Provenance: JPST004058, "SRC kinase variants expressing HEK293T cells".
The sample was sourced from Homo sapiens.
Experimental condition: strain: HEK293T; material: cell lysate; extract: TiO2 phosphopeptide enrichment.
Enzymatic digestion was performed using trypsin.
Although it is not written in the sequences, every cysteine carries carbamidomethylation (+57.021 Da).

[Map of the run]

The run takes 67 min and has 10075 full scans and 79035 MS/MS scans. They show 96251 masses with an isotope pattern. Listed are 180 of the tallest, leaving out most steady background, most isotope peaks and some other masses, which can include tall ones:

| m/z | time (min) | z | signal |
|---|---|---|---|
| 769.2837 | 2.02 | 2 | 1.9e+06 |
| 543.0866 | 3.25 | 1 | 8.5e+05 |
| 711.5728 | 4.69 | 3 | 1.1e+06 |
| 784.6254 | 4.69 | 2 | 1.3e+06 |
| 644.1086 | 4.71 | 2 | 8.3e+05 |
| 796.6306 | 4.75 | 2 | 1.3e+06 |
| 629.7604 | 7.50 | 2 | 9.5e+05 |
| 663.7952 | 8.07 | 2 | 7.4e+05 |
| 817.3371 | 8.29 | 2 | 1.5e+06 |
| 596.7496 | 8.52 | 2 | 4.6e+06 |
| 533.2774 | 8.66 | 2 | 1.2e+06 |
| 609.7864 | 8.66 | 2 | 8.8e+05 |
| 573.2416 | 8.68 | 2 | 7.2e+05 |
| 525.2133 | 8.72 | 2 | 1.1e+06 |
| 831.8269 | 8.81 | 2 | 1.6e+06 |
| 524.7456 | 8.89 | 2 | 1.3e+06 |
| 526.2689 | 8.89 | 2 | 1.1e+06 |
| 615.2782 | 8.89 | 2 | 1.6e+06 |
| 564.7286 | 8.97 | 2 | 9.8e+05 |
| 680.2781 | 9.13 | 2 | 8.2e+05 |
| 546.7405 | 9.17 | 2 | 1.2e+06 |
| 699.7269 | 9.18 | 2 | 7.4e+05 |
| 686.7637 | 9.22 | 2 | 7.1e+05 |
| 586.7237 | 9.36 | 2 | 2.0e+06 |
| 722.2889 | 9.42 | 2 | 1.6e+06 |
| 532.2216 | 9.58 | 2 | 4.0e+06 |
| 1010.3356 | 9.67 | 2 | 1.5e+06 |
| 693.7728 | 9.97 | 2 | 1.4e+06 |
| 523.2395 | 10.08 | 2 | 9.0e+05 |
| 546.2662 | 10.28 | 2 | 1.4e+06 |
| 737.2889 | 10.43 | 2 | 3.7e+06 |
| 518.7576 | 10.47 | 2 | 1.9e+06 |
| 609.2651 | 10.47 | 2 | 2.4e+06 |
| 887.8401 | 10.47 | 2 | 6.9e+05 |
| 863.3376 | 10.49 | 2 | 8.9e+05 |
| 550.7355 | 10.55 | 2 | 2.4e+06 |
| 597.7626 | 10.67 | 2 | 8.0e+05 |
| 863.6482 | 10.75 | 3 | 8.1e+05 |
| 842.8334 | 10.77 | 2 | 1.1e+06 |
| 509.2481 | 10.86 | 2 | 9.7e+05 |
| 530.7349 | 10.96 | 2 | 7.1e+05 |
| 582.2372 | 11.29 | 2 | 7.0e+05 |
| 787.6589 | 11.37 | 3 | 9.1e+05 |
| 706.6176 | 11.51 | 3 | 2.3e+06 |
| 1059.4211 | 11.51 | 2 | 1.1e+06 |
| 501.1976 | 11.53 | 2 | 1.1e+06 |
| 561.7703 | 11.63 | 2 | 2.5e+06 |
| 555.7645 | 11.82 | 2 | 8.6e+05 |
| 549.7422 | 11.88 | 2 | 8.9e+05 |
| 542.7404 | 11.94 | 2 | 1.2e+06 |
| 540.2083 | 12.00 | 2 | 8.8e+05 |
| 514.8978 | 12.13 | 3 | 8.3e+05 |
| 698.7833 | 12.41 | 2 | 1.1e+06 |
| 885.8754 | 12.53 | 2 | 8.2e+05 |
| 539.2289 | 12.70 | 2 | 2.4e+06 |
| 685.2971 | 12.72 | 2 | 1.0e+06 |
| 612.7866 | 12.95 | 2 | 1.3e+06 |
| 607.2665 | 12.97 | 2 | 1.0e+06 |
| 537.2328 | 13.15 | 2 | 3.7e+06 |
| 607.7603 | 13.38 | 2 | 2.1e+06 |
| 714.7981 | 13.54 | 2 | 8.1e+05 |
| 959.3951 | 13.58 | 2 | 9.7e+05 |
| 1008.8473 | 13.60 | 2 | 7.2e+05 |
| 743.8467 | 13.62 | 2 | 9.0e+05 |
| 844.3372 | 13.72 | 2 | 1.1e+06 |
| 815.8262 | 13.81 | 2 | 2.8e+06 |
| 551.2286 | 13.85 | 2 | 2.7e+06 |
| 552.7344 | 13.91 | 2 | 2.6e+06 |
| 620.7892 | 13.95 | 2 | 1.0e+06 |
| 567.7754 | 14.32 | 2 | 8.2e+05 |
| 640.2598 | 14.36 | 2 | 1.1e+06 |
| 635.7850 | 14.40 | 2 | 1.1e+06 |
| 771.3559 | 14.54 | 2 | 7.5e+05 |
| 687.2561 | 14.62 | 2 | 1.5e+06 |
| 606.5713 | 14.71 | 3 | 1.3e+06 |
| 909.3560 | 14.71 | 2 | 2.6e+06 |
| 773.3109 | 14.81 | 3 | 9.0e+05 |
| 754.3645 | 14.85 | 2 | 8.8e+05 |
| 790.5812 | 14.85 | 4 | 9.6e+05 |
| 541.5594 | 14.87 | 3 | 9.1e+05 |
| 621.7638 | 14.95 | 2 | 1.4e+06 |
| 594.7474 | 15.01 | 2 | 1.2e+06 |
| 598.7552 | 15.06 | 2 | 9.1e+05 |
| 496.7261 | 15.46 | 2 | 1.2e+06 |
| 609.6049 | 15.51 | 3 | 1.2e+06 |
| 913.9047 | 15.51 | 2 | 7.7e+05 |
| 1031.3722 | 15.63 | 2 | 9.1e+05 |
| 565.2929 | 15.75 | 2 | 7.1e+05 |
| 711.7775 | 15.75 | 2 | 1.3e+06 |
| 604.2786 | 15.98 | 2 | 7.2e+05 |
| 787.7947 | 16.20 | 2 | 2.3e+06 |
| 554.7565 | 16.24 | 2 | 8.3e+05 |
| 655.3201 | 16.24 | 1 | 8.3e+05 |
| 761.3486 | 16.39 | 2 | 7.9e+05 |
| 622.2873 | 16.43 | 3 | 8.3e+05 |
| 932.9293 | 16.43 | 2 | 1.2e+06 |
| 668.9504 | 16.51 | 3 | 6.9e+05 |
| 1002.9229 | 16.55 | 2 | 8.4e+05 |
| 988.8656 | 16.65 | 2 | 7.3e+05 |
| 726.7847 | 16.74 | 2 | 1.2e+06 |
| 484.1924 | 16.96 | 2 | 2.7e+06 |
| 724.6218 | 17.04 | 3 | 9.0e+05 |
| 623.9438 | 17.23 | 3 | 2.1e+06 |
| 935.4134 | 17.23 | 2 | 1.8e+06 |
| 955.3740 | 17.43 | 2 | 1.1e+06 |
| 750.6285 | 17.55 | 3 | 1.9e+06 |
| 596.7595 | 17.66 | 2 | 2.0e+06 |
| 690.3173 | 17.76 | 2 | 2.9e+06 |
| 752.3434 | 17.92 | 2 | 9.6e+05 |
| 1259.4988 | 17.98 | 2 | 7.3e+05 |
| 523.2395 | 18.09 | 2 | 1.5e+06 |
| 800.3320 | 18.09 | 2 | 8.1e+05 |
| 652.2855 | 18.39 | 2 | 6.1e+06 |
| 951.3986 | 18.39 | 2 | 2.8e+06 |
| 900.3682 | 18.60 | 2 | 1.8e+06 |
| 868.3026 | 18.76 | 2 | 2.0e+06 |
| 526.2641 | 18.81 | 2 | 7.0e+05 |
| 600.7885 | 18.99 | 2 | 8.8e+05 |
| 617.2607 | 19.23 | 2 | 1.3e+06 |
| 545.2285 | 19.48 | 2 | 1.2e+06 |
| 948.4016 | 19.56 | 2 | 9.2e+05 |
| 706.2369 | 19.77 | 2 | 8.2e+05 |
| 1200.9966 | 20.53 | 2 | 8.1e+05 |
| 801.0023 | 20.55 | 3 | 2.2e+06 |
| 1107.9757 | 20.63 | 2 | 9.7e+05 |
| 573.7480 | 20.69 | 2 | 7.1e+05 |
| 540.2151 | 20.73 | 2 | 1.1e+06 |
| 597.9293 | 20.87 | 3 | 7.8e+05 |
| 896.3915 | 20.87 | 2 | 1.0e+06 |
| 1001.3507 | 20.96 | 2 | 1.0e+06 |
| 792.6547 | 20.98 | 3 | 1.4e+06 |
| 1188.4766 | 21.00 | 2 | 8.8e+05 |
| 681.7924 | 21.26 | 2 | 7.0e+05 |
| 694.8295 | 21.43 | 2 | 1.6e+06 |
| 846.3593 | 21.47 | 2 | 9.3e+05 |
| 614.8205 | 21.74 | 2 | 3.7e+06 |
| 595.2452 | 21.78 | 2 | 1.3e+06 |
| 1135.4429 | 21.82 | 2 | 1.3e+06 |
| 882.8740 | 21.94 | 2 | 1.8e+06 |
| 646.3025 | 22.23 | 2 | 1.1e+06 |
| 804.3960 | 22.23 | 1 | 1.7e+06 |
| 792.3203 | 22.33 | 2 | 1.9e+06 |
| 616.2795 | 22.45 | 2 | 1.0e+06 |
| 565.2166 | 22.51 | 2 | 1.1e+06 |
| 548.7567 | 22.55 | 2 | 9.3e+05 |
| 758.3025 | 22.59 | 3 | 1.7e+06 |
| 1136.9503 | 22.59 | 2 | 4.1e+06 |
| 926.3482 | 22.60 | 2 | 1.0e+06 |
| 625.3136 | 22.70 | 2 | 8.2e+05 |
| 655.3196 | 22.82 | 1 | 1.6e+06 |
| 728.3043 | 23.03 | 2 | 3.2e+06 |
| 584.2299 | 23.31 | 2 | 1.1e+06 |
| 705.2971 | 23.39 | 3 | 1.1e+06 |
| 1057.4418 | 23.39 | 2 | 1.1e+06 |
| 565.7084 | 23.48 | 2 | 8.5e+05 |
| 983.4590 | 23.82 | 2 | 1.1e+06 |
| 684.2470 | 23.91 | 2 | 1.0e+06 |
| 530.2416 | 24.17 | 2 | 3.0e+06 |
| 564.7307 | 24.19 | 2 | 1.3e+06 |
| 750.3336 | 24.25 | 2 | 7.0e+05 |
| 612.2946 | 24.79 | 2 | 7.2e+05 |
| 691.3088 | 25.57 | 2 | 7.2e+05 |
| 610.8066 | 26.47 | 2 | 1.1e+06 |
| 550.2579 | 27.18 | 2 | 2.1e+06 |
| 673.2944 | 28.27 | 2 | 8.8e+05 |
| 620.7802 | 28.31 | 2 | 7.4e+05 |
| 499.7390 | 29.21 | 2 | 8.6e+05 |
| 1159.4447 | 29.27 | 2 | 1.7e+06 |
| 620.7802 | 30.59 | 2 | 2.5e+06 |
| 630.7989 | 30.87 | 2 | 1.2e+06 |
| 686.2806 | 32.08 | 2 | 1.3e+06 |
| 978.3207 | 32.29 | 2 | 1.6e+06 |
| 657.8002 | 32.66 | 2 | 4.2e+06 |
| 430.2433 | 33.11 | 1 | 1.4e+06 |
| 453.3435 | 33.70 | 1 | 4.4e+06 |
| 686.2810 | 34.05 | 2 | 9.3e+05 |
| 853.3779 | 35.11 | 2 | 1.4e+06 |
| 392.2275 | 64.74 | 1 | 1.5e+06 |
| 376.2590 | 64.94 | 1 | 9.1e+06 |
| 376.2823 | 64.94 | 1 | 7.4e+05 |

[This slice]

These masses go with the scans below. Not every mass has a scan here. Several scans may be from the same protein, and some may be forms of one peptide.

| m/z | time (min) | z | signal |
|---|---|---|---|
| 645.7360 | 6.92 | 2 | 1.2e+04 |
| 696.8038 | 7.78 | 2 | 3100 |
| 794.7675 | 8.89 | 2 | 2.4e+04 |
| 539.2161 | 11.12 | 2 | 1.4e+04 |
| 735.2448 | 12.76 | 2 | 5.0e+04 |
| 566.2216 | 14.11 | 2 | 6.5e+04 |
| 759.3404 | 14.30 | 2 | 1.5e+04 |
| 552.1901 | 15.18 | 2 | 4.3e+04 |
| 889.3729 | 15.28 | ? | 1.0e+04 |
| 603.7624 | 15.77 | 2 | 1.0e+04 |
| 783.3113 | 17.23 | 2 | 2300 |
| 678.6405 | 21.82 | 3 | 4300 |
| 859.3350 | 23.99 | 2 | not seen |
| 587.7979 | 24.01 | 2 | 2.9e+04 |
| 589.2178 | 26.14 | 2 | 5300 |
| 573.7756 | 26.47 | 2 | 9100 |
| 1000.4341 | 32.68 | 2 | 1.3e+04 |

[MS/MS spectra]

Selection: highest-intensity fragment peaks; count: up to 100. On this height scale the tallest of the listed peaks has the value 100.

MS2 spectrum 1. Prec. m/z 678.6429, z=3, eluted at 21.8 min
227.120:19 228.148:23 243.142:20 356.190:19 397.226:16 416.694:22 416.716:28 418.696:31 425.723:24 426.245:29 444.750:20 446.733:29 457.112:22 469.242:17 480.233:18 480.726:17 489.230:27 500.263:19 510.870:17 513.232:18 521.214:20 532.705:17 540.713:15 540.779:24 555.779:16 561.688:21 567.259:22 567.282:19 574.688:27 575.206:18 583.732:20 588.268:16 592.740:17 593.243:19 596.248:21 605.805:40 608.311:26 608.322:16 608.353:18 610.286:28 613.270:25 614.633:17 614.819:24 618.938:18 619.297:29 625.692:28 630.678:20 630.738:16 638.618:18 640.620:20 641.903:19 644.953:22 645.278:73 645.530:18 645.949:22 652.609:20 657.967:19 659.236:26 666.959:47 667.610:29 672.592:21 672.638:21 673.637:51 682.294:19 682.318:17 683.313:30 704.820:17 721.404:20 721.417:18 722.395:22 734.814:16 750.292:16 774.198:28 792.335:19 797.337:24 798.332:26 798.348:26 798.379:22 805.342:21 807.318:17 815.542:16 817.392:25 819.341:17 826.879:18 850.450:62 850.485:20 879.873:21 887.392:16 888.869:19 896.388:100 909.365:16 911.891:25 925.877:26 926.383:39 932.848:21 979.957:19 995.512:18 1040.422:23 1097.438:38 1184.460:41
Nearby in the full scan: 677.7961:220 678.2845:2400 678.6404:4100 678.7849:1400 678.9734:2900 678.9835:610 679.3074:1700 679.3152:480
Leading candidate: NKPGPNIESGNEDDDASFK
Confidence: confident
Source protein: Eukaryotic translation initiation factor 5B (EIF5B, O60841)
Assigned peaks:
mz,ion
896.388,y17(2+)
850.450,b8
1184.460,y11
926.383,y8
1097.438,y10
619.297,b12(2+)
610.286,b12-18(2+)
416.716,b8-18(2+)
489.230,b10-17(2+)
608.311,b6
425.723,b8(2+)
797.337,y7
1040.422,y9
672.638,p-18(3+)
721.404,b7
243.142,b2
583.732,y11-18(2+)
682.294,y6
593.243,y11(2+) iso1
567.282,y5
592.740,y11(2+)
819.341,y15(2+)
469.242,b9(2+)
887.392,y17-18(2+)
397.226,b4
909.365,y8-17
540.713,y10-17(2+)

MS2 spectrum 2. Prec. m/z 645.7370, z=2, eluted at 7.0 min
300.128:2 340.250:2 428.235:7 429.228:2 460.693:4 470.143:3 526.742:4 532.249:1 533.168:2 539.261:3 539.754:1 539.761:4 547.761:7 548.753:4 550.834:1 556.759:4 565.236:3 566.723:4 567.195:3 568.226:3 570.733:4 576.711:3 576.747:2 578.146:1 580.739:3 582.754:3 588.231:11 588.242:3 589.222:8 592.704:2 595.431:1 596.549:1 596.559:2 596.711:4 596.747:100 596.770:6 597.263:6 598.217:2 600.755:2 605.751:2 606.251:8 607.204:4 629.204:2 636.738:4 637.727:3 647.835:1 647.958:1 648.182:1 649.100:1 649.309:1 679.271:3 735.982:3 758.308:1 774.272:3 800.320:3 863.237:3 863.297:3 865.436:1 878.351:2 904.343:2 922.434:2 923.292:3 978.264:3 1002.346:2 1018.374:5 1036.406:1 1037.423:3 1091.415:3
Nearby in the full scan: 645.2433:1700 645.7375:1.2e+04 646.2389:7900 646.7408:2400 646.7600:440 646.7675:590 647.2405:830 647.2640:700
Leading candidate: RRDS(ph)YY(ph)DR
Confidence: leaning
Alternatives: RRDSY(ph)Y(ph)DR [doubtful]; RRDS(ph)Y(ph)YDR [doubtful]
Source protein: Transformer-2 protein homolog alpha (TRA2A, Q13595)
Assigned peaks for the leading candidate:
mz,ion
596.747,p-98(2+)
428.235,b3
1018.374,b7-98
636.738,p-18(2+)
863.237,y5
978.264,y6
533.168,y3
1036.406,y7-98
758.308,b5

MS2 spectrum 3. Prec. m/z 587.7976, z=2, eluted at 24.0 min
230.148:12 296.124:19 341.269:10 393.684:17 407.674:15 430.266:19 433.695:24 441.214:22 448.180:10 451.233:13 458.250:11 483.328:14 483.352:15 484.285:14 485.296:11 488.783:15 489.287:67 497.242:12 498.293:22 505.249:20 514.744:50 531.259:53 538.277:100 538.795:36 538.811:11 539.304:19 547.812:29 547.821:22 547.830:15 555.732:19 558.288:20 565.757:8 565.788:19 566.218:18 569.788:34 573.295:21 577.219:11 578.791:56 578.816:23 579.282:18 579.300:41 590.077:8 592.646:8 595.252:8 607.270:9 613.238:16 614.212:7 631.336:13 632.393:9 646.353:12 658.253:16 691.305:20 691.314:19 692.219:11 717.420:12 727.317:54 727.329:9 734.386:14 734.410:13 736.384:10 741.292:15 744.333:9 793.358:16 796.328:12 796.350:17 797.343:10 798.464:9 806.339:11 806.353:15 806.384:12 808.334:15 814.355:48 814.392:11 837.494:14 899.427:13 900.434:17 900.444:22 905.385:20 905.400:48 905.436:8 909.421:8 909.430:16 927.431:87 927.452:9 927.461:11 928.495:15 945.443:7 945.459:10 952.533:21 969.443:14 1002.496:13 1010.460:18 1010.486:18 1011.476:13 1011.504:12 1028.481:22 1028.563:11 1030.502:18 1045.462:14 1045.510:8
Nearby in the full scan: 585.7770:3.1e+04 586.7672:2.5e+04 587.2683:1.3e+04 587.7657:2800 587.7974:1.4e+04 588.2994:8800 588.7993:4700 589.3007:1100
Leading candidate: IRVDY(ph)SITK
Confidence: confident
Source protein: Transformer-2 protein homolog alpha (TRA2A, Q13595)
Assigned peaks:
mz,ion
927.431,b7
578.791,p-18(2+)
727.317,b5
531.259,y8(2+)
514.744,b8(2+)
905.400,y7
814.355,b6
1028.481,b8
691.305,y5
430.266,y4-18
1010.460,b8-18
579.282,p-17(2+)
407.674,b6(2+)
484.285,b4
230.148,y2-18
538.811,p-98(2+)
806.339,y6
341.269,a3
909.421,b7-18

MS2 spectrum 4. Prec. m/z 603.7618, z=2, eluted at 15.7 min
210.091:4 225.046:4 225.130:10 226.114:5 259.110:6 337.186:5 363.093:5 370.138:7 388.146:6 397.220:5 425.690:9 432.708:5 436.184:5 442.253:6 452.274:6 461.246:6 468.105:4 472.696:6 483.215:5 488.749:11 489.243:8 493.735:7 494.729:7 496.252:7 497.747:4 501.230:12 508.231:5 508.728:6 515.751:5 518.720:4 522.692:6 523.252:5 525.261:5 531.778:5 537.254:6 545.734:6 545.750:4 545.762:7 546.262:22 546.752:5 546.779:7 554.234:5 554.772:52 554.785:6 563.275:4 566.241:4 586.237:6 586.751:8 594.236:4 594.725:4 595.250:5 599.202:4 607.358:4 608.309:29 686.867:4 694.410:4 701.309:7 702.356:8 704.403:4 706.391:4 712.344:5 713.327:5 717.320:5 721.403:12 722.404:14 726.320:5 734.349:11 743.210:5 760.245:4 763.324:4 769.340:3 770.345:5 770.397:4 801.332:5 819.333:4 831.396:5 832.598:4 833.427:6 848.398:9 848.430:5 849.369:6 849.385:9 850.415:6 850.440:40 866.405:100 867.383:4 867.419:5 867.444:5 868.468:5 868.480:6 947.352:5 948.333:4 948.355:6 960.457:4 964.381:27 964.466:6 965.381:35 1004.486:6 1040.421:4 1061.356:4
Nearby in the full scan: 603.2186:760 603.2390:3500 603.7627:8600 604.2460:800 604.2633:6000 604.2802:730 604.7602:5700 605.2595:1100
Relative to scan 1, the neutral mass is about 827.40 Da lighter. Shared peaks include that scan's b4, b6, b7 and b8.
Leading candidate: NKPGPNIES(ph)GN
Confidence: confident
Source protein: Eukaryotic translation initiation factor 5B (EIF5B, O60841)
Assigned peaks:
mz,ion
866.405,y9-98
554.772,p-98(2+)
850.440,b8
608.309,b6
964.381,y9
501.230,y5-98
721.403,b7
488.749,b10-98(2+)
388.146,y4-98
948.355,y9-17 iso1
833.427,b8-17
397.220,b4
226.114,b2-17
947.352,y9-17
595.250,p-17(2+)
497.747,y10-98(2+)
468.105,y4-18
599.202,y5
769.340,y8-98

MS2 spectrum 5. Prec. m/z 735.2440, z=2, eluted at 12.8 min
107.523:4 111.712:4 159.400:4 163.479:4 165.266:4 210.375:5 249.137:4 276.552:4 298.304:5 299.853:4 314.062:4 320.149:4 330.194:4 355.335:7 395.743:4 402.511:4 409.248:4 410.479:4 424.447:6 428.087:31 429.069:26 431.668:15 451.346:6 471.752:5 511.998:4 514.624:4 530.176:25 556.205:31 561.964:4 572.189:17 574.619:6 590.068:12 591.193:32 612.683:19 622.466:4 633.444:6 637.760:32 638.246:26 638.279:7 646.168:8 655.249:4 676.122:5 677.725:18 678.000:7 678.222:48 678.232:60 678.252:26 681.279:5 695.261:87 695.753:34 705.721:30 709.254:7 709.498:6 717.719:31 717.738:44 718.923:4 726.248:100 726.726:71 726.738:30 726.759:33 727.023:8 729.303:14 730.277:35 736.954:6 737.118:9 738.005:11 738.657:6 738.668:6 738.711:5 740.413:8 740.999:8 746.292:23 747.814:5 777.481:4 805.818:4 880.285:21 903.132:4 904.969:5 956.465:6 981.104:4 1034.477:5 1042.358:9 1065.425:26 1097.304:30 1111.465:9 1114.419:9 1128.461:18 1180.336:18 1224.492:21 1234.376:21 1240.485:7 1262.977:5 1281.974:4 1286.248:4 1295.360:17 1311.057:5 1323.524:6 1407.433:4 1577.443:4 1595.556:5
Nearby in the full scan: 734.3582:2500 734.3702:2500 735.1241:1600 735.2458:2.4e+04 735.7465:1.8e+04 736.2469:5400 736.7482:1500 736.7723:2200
Leading candidate: DSY(ph)YDRGY(ph)DR
Confidence: fairly confident
Source protein: Transformer-2 protein homolog alpha (TRA2A, Q13595)
Assigned peaks:
mz,ion
726.726,p-17(2+)
678.222,internal Y(ph)YDR
428.087,b3-18
746.292,y5
880.285,b6
1180.336,b8
677.725,y9(2+)
572.189,y4-18
1295.360,b9

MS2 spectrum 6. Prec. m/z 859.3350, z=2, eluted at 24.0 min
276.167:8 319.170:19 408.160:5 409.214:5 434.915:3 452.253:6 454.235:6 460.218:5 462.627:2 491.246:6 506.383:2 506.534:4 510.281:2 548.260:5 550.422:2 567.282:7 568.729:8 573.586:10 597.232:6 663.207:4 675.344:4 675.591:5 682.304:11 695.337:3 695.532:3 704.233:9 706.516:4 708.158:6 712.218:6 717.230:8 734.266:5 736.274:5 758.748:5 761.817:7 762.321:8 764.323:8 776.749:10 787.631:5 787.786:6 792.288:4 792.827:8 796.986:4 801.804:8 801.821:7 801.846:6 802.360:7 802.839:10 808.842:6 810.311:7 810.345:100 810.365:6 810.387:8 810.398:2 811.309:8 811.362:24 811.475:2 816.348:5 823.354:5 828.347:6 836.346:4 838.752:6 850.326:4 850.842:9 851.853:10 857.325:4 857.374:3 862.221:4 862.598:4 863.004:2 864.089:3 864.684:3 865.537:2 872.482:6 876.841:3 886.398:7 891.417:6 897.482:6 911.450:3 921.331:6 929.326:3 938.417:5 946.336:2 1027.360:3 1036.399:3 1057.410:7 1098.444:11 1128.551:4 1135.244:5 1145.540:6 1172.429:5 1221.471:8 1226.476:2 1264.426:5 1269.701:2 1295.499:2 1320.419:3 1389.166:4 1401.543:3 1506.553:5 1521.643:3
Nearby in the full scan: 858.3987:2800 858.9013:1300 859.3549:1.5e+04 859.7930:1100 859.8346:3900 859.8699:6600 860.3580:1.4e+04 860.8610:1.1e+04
Leading candidate: PNIES(ph)GNEDDDASFK
Confidence: fairly confident
Source protein: Eukaryotic translation initiation factor 5B (EIF5B, O60841)
Assigned peaks:
mz,ion
810.345,p-98(2+)
682.304,y6
801.804,y14-18(2+)
762.321,y14-98(2+) iso1
567.282,y5
761.817,y14-98(2+)
452.253,y4
454.235,b4
921.331,b8
1264.426,y11
823.354,b8-98
1506.553,y13
792.288,b7
850.326,p-18(2+)
1320.419,b12-17
1295.499,y12-98

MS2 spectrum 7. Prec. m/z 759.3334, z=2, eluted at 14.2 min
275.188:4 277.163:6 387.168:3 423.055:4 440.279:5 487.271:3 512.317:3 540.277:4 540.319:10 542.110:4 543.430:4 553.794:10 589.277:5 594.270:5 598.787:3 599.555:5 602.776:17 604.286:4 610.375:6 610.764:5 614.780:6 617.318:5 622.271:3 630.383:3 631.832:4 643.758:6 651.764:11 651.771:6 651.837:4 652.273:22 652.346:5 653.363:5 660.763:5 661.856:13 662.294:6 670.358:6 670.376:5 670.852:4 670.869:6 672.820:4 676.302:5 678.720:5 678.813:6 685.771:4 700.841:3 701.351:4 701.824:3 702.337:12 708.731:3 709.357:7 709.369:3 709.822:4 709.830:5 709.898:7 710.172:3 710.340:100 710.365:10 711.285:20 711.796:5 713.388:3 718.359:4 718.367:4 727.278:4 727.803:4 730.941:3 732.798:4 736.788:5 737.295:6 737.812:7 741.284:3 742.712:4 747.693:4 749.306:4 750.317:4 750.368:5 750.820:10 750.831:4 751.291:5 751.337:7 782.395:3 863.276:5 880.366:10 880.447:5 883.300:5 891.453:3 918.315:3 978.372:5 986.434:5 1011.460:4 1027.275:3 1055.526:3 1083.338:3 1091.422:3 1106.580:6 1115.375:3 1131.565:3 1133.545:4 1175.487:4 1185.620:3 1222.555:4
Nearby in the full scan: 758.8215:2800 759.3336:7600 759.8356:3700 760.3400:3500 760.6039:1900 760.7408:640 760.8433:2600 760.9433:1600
Leading candidate: SKPNLPS(ph)ES(ph)RSR
Confidence: tentative
Alternatives: SKPNLPS(ph)ESRS(ph)R [tentative]; SKPNLPSES(ph)RS(ph)R [doubtful]
Source protein: Serine/arginine-rich splicing factor 4 (SRSF4, Q08170)
Assigned peaks for the leading candidate:
mz,ion
710.340,p-98(2+)
602.776,y10-98(2+)
651.764,y10(2+)
750.820,p-17(2+)
880.366,y7-98
540.319,b5
863.276,y6-18
750.317,p-18(2+)
512.317,a5
1091.422,y8
487.271,y4-98

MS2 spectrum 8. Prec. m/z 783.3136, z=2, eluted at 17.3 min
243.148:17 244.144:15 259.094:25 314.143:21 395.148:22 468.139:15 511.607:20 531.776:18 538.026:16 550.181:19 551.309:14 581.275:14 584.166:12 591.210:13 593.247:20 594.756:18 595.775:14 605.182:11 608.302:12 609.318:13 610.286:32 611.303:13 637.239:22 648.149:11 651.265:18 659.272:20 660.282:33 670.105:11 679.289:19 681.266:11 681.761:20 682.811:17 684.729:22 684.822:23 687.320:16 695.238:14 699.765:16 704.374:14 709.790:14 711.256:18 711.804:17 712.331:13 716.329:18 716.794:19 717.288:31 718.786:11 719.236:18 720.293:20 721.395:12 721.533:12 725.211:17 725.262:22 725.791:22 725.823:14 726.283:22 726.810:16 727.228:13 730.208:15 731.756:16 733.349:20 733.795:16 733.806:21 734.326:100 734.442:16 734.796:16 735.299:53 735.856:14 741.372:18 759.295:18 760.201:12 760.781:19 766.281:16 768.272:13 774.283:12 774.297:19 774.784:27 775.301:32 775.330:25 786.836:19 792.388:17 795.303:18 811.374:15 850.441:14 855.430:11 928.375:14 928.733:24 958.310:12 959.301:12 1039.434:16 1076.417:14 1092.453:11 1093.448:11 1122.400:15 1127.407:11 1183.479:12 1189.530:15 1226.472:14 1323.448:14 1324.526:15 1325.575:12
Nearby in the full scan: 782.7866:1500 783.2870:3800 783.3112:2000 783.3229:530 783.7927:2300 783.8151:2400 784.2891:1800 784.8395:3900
Compared with scan 4, this peptide measures about 359.10 Da heavier. The peaks in common include scan 4's b7 and b8. Moved by the same mass: that scan's y5 to 958.310 (y8 here).
Leading candidate: NKPGPNIES(ph)GNEDD
Confidence: confident
Source protein: Eukaryotic translation initiation factor 5B (EIF5B, O60841)
Assigned peaks:
mz,ion
734.326,p-98(2+)
610.286,b12-98(2+)
717.288,y13-18(2+)
774.784,p-17(2+)
726.283,y13(2+)
659.272,b12(2+)
774.297,p-18(2+)
716.794,b13(2+)
594.756,b11(2+)
243.148,b2
1323.448,y12
850.441,b8
704.374,b7-17
608.302,internal PGPNIE
958.310,y8
721.395,b7

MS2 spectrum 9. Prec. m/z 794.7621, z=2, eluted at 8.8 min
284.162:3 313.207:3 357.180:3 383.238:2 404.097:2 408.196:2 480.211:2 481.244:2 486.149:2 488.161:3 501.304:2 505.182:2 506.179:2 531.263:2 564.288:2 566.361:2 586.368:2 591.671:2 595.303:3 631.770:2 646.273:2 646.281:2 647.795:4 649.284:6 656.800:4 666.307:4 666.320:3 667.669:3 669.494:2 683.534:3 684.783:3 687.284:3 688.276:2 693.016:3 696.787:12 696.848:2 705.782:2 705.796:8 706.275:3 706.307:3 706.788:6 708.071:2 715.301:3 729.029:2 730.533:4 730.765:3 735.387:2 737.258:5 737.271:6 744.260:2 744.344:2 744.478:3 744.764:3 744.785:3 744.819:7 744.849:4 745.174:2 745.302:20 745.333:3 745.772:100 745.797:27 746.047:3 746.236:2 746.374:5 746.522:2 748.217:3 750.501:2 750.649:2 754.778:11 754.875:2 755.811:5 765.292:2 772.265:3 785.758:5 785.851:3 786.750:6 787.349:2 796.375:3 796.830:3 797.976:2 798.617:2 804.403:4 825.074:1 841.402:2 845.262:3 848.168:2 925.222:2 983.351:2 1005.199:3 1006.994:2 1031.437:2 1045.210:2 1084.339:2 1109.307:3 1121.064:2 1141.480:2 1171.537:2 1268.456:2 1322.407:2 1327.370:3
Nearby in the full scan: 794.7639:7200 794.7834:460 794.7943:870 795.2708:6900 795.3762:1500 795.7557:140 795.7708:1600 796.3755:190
Leading candidate: RRS(ph)PS(ph)PY(ph)Y(ph)SR
Confidence: tentative
Source protein: Transformer-2 protein homolog alpha (TRA2A, Q13595) (or a close relative), if the peptide is right
Assigned peaks:
mz,ion
745.772,p-98(2+)
785.758,p-18(2+)
845.262,y5
748.217,y4
313.207,b2
1109.307,y7
1327.370,b8
488.161,y3-17
744.260,b5
480.211,b3
505.182,y3
646.281,b5-98
506.179,y7-98(2+)
1084.339,b7
848.168,internal PS(ph)PY(ph)Y(ph)

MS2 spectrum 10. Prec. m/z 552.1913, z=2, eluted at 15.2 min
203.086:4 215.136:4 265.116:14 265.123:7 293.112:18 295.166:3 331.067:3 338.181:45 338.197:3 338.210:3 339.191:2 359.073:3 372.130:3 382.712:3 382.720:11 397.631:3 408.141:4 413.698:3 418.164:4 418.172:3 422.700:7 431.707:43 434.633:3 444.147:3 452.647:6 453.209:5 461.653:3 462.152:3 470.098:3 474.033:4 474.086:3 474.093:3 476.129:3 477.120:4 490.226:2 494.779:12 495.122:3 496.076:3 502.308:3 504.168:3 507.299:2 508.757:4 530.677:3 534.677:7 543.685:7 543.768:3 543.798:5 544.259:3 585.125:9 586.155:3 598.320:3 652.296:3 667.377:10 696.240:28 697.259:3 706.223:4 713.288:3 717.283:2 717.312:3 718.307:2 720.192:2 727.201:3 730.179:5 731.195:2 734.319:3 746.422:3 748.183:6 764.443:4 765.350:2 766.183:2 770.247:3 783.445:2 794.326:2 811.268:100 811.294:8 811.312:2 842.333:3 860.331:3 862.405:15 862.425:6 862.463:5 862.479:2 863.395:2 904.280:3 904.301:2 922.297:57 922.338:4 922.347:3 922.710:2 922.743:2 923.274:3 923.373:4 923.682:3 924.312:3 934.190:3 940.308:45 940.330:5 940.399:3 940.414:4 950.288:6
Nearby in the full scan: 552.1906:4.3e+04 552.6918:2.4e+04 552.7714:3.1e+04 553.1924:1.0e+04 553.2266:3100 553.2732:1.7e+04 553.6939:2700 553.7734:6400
Leading candidate: YEDY(ph)DYR
Confidence: confident
Source protein: Transformer-2 protein homolog alpha (TRA2A, Q13595)
Assigned peaks:
mz,ion
811.268,y5
922.297,y6-18
338.181,y2
940.308,y6
696.240,y4
293.112,b2
265.116,a2
543.685,p-17(2+)
748.183,b5-18
453.209,y3
408.141,b3
462.152,y6-17(2+)
461.653,y6-18(2+)
923.274,y6-17
474.093,internal DY(ph)D
766.183,b5

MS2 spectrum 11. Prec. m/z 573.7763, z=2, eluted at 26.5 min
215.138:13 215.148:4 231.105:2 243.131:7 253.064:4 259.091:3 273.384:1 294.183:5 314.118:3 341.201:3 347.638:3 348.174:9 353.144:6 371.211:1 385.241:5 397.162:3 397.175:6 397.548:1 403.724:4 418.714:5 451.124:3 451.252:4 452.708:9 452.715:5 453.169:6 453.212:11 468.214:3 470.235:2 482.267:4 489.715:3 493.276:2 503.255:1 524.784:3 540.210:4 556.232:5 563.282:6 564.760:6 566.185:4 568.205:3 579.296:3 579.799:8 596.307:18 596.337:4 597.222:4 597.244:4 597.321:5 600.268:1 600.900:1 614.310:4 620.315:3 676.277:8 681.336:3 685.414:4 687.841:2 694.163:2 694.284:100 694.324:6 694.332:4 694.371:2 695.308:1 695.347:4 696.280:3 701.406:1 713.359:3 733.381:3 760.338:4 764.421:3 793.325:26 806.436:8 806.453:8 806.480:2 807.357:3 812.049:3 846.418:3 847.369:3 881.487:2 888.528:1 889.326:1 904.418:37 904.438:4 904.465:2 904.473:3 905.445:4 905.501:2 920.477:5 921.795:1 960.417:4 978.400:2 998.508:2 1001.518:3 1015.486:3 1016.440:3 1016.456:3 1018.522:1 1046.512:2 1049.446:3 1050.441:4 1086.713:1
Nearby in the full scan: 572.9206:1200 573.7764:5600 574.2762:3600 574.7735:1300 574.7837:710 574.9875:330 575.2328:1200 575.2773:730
Leading candidate: IEPIPGES(ph)PK
Confidence: confident
Source protein: Eukaryotic translation initiation factor 5B (EIF5B, O60841)
Assigned peaks:
mz,ion
694.284,y6
904.418,y8
596.307,y6-98
215.138,a2
676.277,y6-18
806.436,y8-98
243.131,b2
564.760,p-18(2+)
452.715,y8(2+)
403.724,y8-98(2+)
540.210,y4
597.222,y5
347.638,y6(2+)
524.784,p-98(2+)
1016.440,y9-17
451.124,internal PGES(ph)
807.357,y7

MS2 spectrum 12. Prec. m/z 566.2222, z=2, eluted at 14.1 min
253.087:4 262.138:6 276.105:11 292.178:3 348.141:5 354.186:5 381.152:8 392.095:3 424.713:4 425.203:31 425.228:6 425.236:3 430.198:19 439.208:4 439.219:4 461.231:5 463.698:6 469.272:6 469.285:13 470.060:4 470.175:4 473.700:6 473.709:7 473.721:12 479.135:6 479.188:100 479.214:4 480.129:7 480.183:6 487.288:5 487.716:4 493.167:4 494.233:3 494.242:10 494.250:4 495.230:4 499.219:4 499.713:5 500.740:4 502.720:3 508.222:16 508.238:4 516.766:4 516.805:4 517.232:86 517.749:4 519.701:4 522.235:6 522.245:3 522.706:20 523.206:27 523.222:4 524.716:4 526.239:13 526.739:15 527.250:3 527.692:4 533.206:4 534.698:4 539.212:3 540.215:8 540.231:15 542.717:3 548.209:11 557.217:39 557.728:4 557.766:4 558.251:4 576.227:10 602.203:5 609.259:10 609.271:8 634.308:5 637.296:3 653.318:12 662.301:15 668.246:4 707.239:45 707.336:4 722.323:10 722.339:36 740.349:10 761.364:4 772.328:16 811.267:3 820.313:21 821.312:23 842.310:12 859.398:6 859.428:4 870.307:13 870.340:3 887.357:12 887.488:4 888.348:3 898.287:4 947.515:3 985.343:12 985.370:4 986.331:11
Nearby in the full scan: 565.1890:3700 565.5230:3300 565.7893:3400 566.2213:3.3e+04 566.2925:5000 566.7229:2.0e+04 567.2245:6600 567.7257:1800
Leading candidate: SSHS(ph)LDYDK
Confidence: fairly confident
Source protein: Protein TASOR (TASOR, Q9UK61)
Assigned peaks:
mz,ion
479.188,y7(2+)
517.232,p-98(2+)
707.239,b6
557.217,p-18(2+)
722.339,y6-98
425.203,y3
523.206,y4-17
820.313,y6
522.706,y8(2+)
430.198,y7-98(2+)
772.328,b7-98
540.231,y4
870.307,b7
473.721,y8-98(2+)
653.318,y5
985.343,b8
842.310,a7
887.357,b8-98
609.259,b6-98
381.152,b4-98
859.398,y7-98
262.138,y2
479.135,b4
493.167,b8(2+)
470.175,y7-18(2+)
392.095,internal SHS(ph)
494.233,b5-98

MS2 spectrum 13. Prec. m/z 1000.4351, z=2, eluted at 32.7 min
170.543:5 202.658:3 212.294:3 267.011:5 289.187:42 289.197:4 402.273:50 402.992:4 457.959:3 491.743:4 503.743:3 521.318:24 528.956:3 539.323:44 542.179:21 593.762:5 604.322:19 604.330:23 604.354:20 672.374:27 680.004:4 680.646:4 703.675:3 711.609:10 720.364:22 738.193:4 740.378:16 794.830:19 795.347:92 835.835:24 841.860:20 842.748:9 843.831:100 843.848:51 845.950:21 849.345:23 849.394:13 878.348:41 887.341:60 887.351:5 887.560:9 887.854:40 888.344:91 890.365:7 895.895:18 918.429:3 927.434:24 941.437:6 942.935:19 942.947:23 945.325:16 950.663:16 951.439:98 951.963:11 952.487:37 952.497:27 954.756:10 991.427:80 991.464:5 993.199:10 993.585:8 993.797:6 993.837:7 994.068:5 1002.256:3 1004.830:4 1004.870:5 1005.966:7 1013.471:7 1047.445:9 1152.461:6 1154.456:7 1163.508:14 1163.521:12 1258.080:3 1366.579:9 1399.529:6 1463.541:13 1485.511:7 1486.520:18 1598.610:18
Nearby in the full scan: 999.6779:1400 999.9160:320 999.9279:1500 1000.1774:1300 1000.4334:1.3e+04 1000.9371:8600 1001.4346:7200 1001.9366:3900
Leading candidate: LLSPQMS(ph)GEEEDSDLAAK
Confidence: fairly confident
Source protein: Huntingtin (HTT, P42858)
Assigned peaks:
mz,ion
843.831,y15(2+)
951.439,p-98(2+)
991.427,p-18(2+)
402.273,y4
539.323,b5
289.187,y3
878.348,y16-18(2+)
604.330,y6
1598.610,b14
1163.508,y11
1152.461,b10
887.351,y16(2+)

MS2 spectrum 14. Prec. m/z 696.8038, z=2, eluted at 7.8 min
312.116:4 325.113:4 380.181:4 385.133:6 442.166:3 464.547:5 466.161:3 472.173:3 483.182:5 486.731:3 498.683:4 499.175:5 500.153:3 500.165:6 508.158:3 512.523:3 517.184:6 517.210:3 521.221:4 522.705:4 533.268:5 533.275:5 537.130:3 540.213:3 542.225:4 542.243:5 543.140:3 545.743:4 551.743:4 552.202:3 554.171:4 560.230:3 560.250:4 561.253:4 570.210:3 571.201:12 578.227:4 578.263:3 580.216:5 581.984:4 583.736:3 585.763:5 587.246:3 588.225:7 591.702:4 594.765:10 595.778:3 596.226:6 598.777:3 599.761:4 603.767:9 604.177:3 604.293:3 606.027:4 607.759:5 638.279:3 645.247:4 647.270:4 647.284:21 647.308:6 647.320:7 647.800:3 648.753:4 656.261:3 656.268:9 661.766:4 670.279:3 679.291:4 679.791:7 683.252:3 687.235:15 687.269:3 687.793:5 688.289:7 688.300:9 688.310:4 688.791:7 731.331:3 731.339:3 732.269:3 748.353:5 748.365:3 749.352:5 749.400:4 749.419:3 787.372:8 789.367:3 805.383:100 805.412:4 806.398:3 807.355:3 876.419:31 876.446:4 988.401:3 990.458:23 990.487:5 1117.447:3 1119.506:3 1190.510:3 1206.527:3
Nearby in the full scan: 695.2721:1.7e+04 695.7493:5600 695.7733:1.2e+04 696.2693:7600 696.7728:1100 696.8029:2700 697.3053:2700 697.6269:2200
Leading candidate: GESENAGTNQETR
Confidence: confident
Source protein: Serine/arginine-rich splicing factor 4 (SRSF4, Q08170)
Assigned peaks:
mz,ion
805.383,y7
876.419,y8
990.458,y9
571.201,b6-17
594.765,y11-18(2+)
603.767,y11(2+)
787.372,y7-18
588.225,b6
688.791,p-17(2+) iso1
688.289,p-17(2+)
500.165,b5-17
517.184,b5
385.133,b4-18
647.308,y5
533.268,y4
499.175,b5-18
687.793,p-18(2+)
748.353,y6
551.743,y10-17(2+)
560.250,y10(2+)
645.247,b7
1119.506,y10
731.331,y6-17
1206.527,y11
988.401,b10
486.731,y9-18(2+)
570.210,b6-18
1117.447,b11
560.230,a6

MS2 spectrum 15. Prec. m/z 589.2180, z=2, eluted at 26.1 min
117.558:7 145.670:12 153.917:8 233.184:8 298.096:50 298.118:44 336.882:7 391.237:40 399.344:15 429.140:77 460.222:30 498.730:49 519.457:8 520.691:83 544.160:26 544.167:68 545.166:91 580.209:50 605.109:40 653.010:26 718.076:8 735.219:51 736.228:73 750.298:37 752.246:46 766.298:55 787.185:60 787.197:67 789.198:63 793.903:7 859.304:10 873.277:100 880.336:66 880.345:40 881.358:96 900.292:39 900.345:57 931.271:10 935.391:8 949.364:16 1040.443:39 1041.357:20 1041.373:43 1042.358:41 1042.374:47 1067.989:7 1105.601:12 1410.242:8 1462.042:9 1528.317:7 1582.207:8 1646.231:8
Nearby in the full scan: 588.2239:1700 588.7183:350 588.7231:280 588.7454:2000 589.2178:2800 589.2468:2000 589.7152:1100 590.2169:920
Leading candidate: HCMDY(ph)LMK
Confidence: confident
Source protein: OTU domain-containing protein 5 (OTUD5, Q96G74)
Assigned peaks:
mz,ion
520.691,y7(2+)
429.140,b3
544.167,b4
787.197,b5
880.336,y6
298.096,b2
580.209,p-18(2+)
391.237,y3
900.292,b6

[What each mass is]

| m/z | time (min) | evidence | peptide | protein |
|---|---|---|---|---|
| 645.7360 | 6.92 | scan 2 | RRDS(ph)YY(ph)DR (site uncertain) | TRA2A |
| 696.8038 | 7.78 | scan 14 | GESENAGTNQETR | SRSF4 |
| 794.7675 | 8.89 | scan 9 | RRS(ph)PS(ph)PY(ph)Y(ph)SR (only a guess) | TRA2A (or a close relative), if the peptide is right |
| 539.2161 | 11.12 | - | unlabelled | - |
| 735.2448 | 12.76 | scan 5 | DSY(ph)YDRGY(ph)DR | TRA2A |
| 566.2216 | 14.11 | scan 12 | SSHS(ph)LDYDK | TASOR |
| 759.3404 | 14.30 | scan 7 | SKPNLPS(ph)ES(ph)RSR (site uncertain) | SRSF4 |
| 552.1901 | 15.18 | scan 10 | YEDY(ph)DYR | TRA2A |
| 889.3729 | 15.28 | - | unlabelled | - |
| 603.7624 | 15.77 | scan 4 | NKPGPNIES(ph)GN | EIF5B |
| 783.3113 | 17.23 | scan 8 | NKPGPNIES(ph)GNEDD | EIF5B |
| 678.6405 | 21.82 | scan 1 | NKPGPNIESGNEDDDASFK | EIF5B |
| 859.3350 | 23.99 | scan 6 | PNIES(ph)GNEDDDASFK | EIF5B |
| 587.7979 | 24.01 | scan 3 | IRVDY(ph)SITK | TRA2A |
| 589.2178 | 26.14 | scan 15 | HCMDY(ph)LMK | OTUD5 |
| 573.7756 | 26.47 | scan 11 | IEPIPGES(ph)PK | EIF5B |
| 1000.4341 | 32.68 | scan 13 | LLSPQMS(ph)GEEEDSDLAAK | HTT |

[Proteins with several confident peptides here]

- Scans 1, 4, 6, 8 and 11: 5 peptides of Eukaryotic translation initiation factor 5B (EIF5B, O60841). These scans cover residues 206-224 and 1161-1170 of its 1220 residues.
- Scans 2, 3, 5 and 10: 4 peptides of Transformer-2 protein homolog alpha (TRA2A, Q13595). These scans cover residues 190-198, 233-244 and 249-255 of its 282 residues. Scan 9 may belong here too.
- Scans 7 and 14: 2 peptides of Serine/arginine-rich splicing factor 4 (SRSF4, Q08170). These scans cover residues 429-441 and 450-461 of its 494 residues.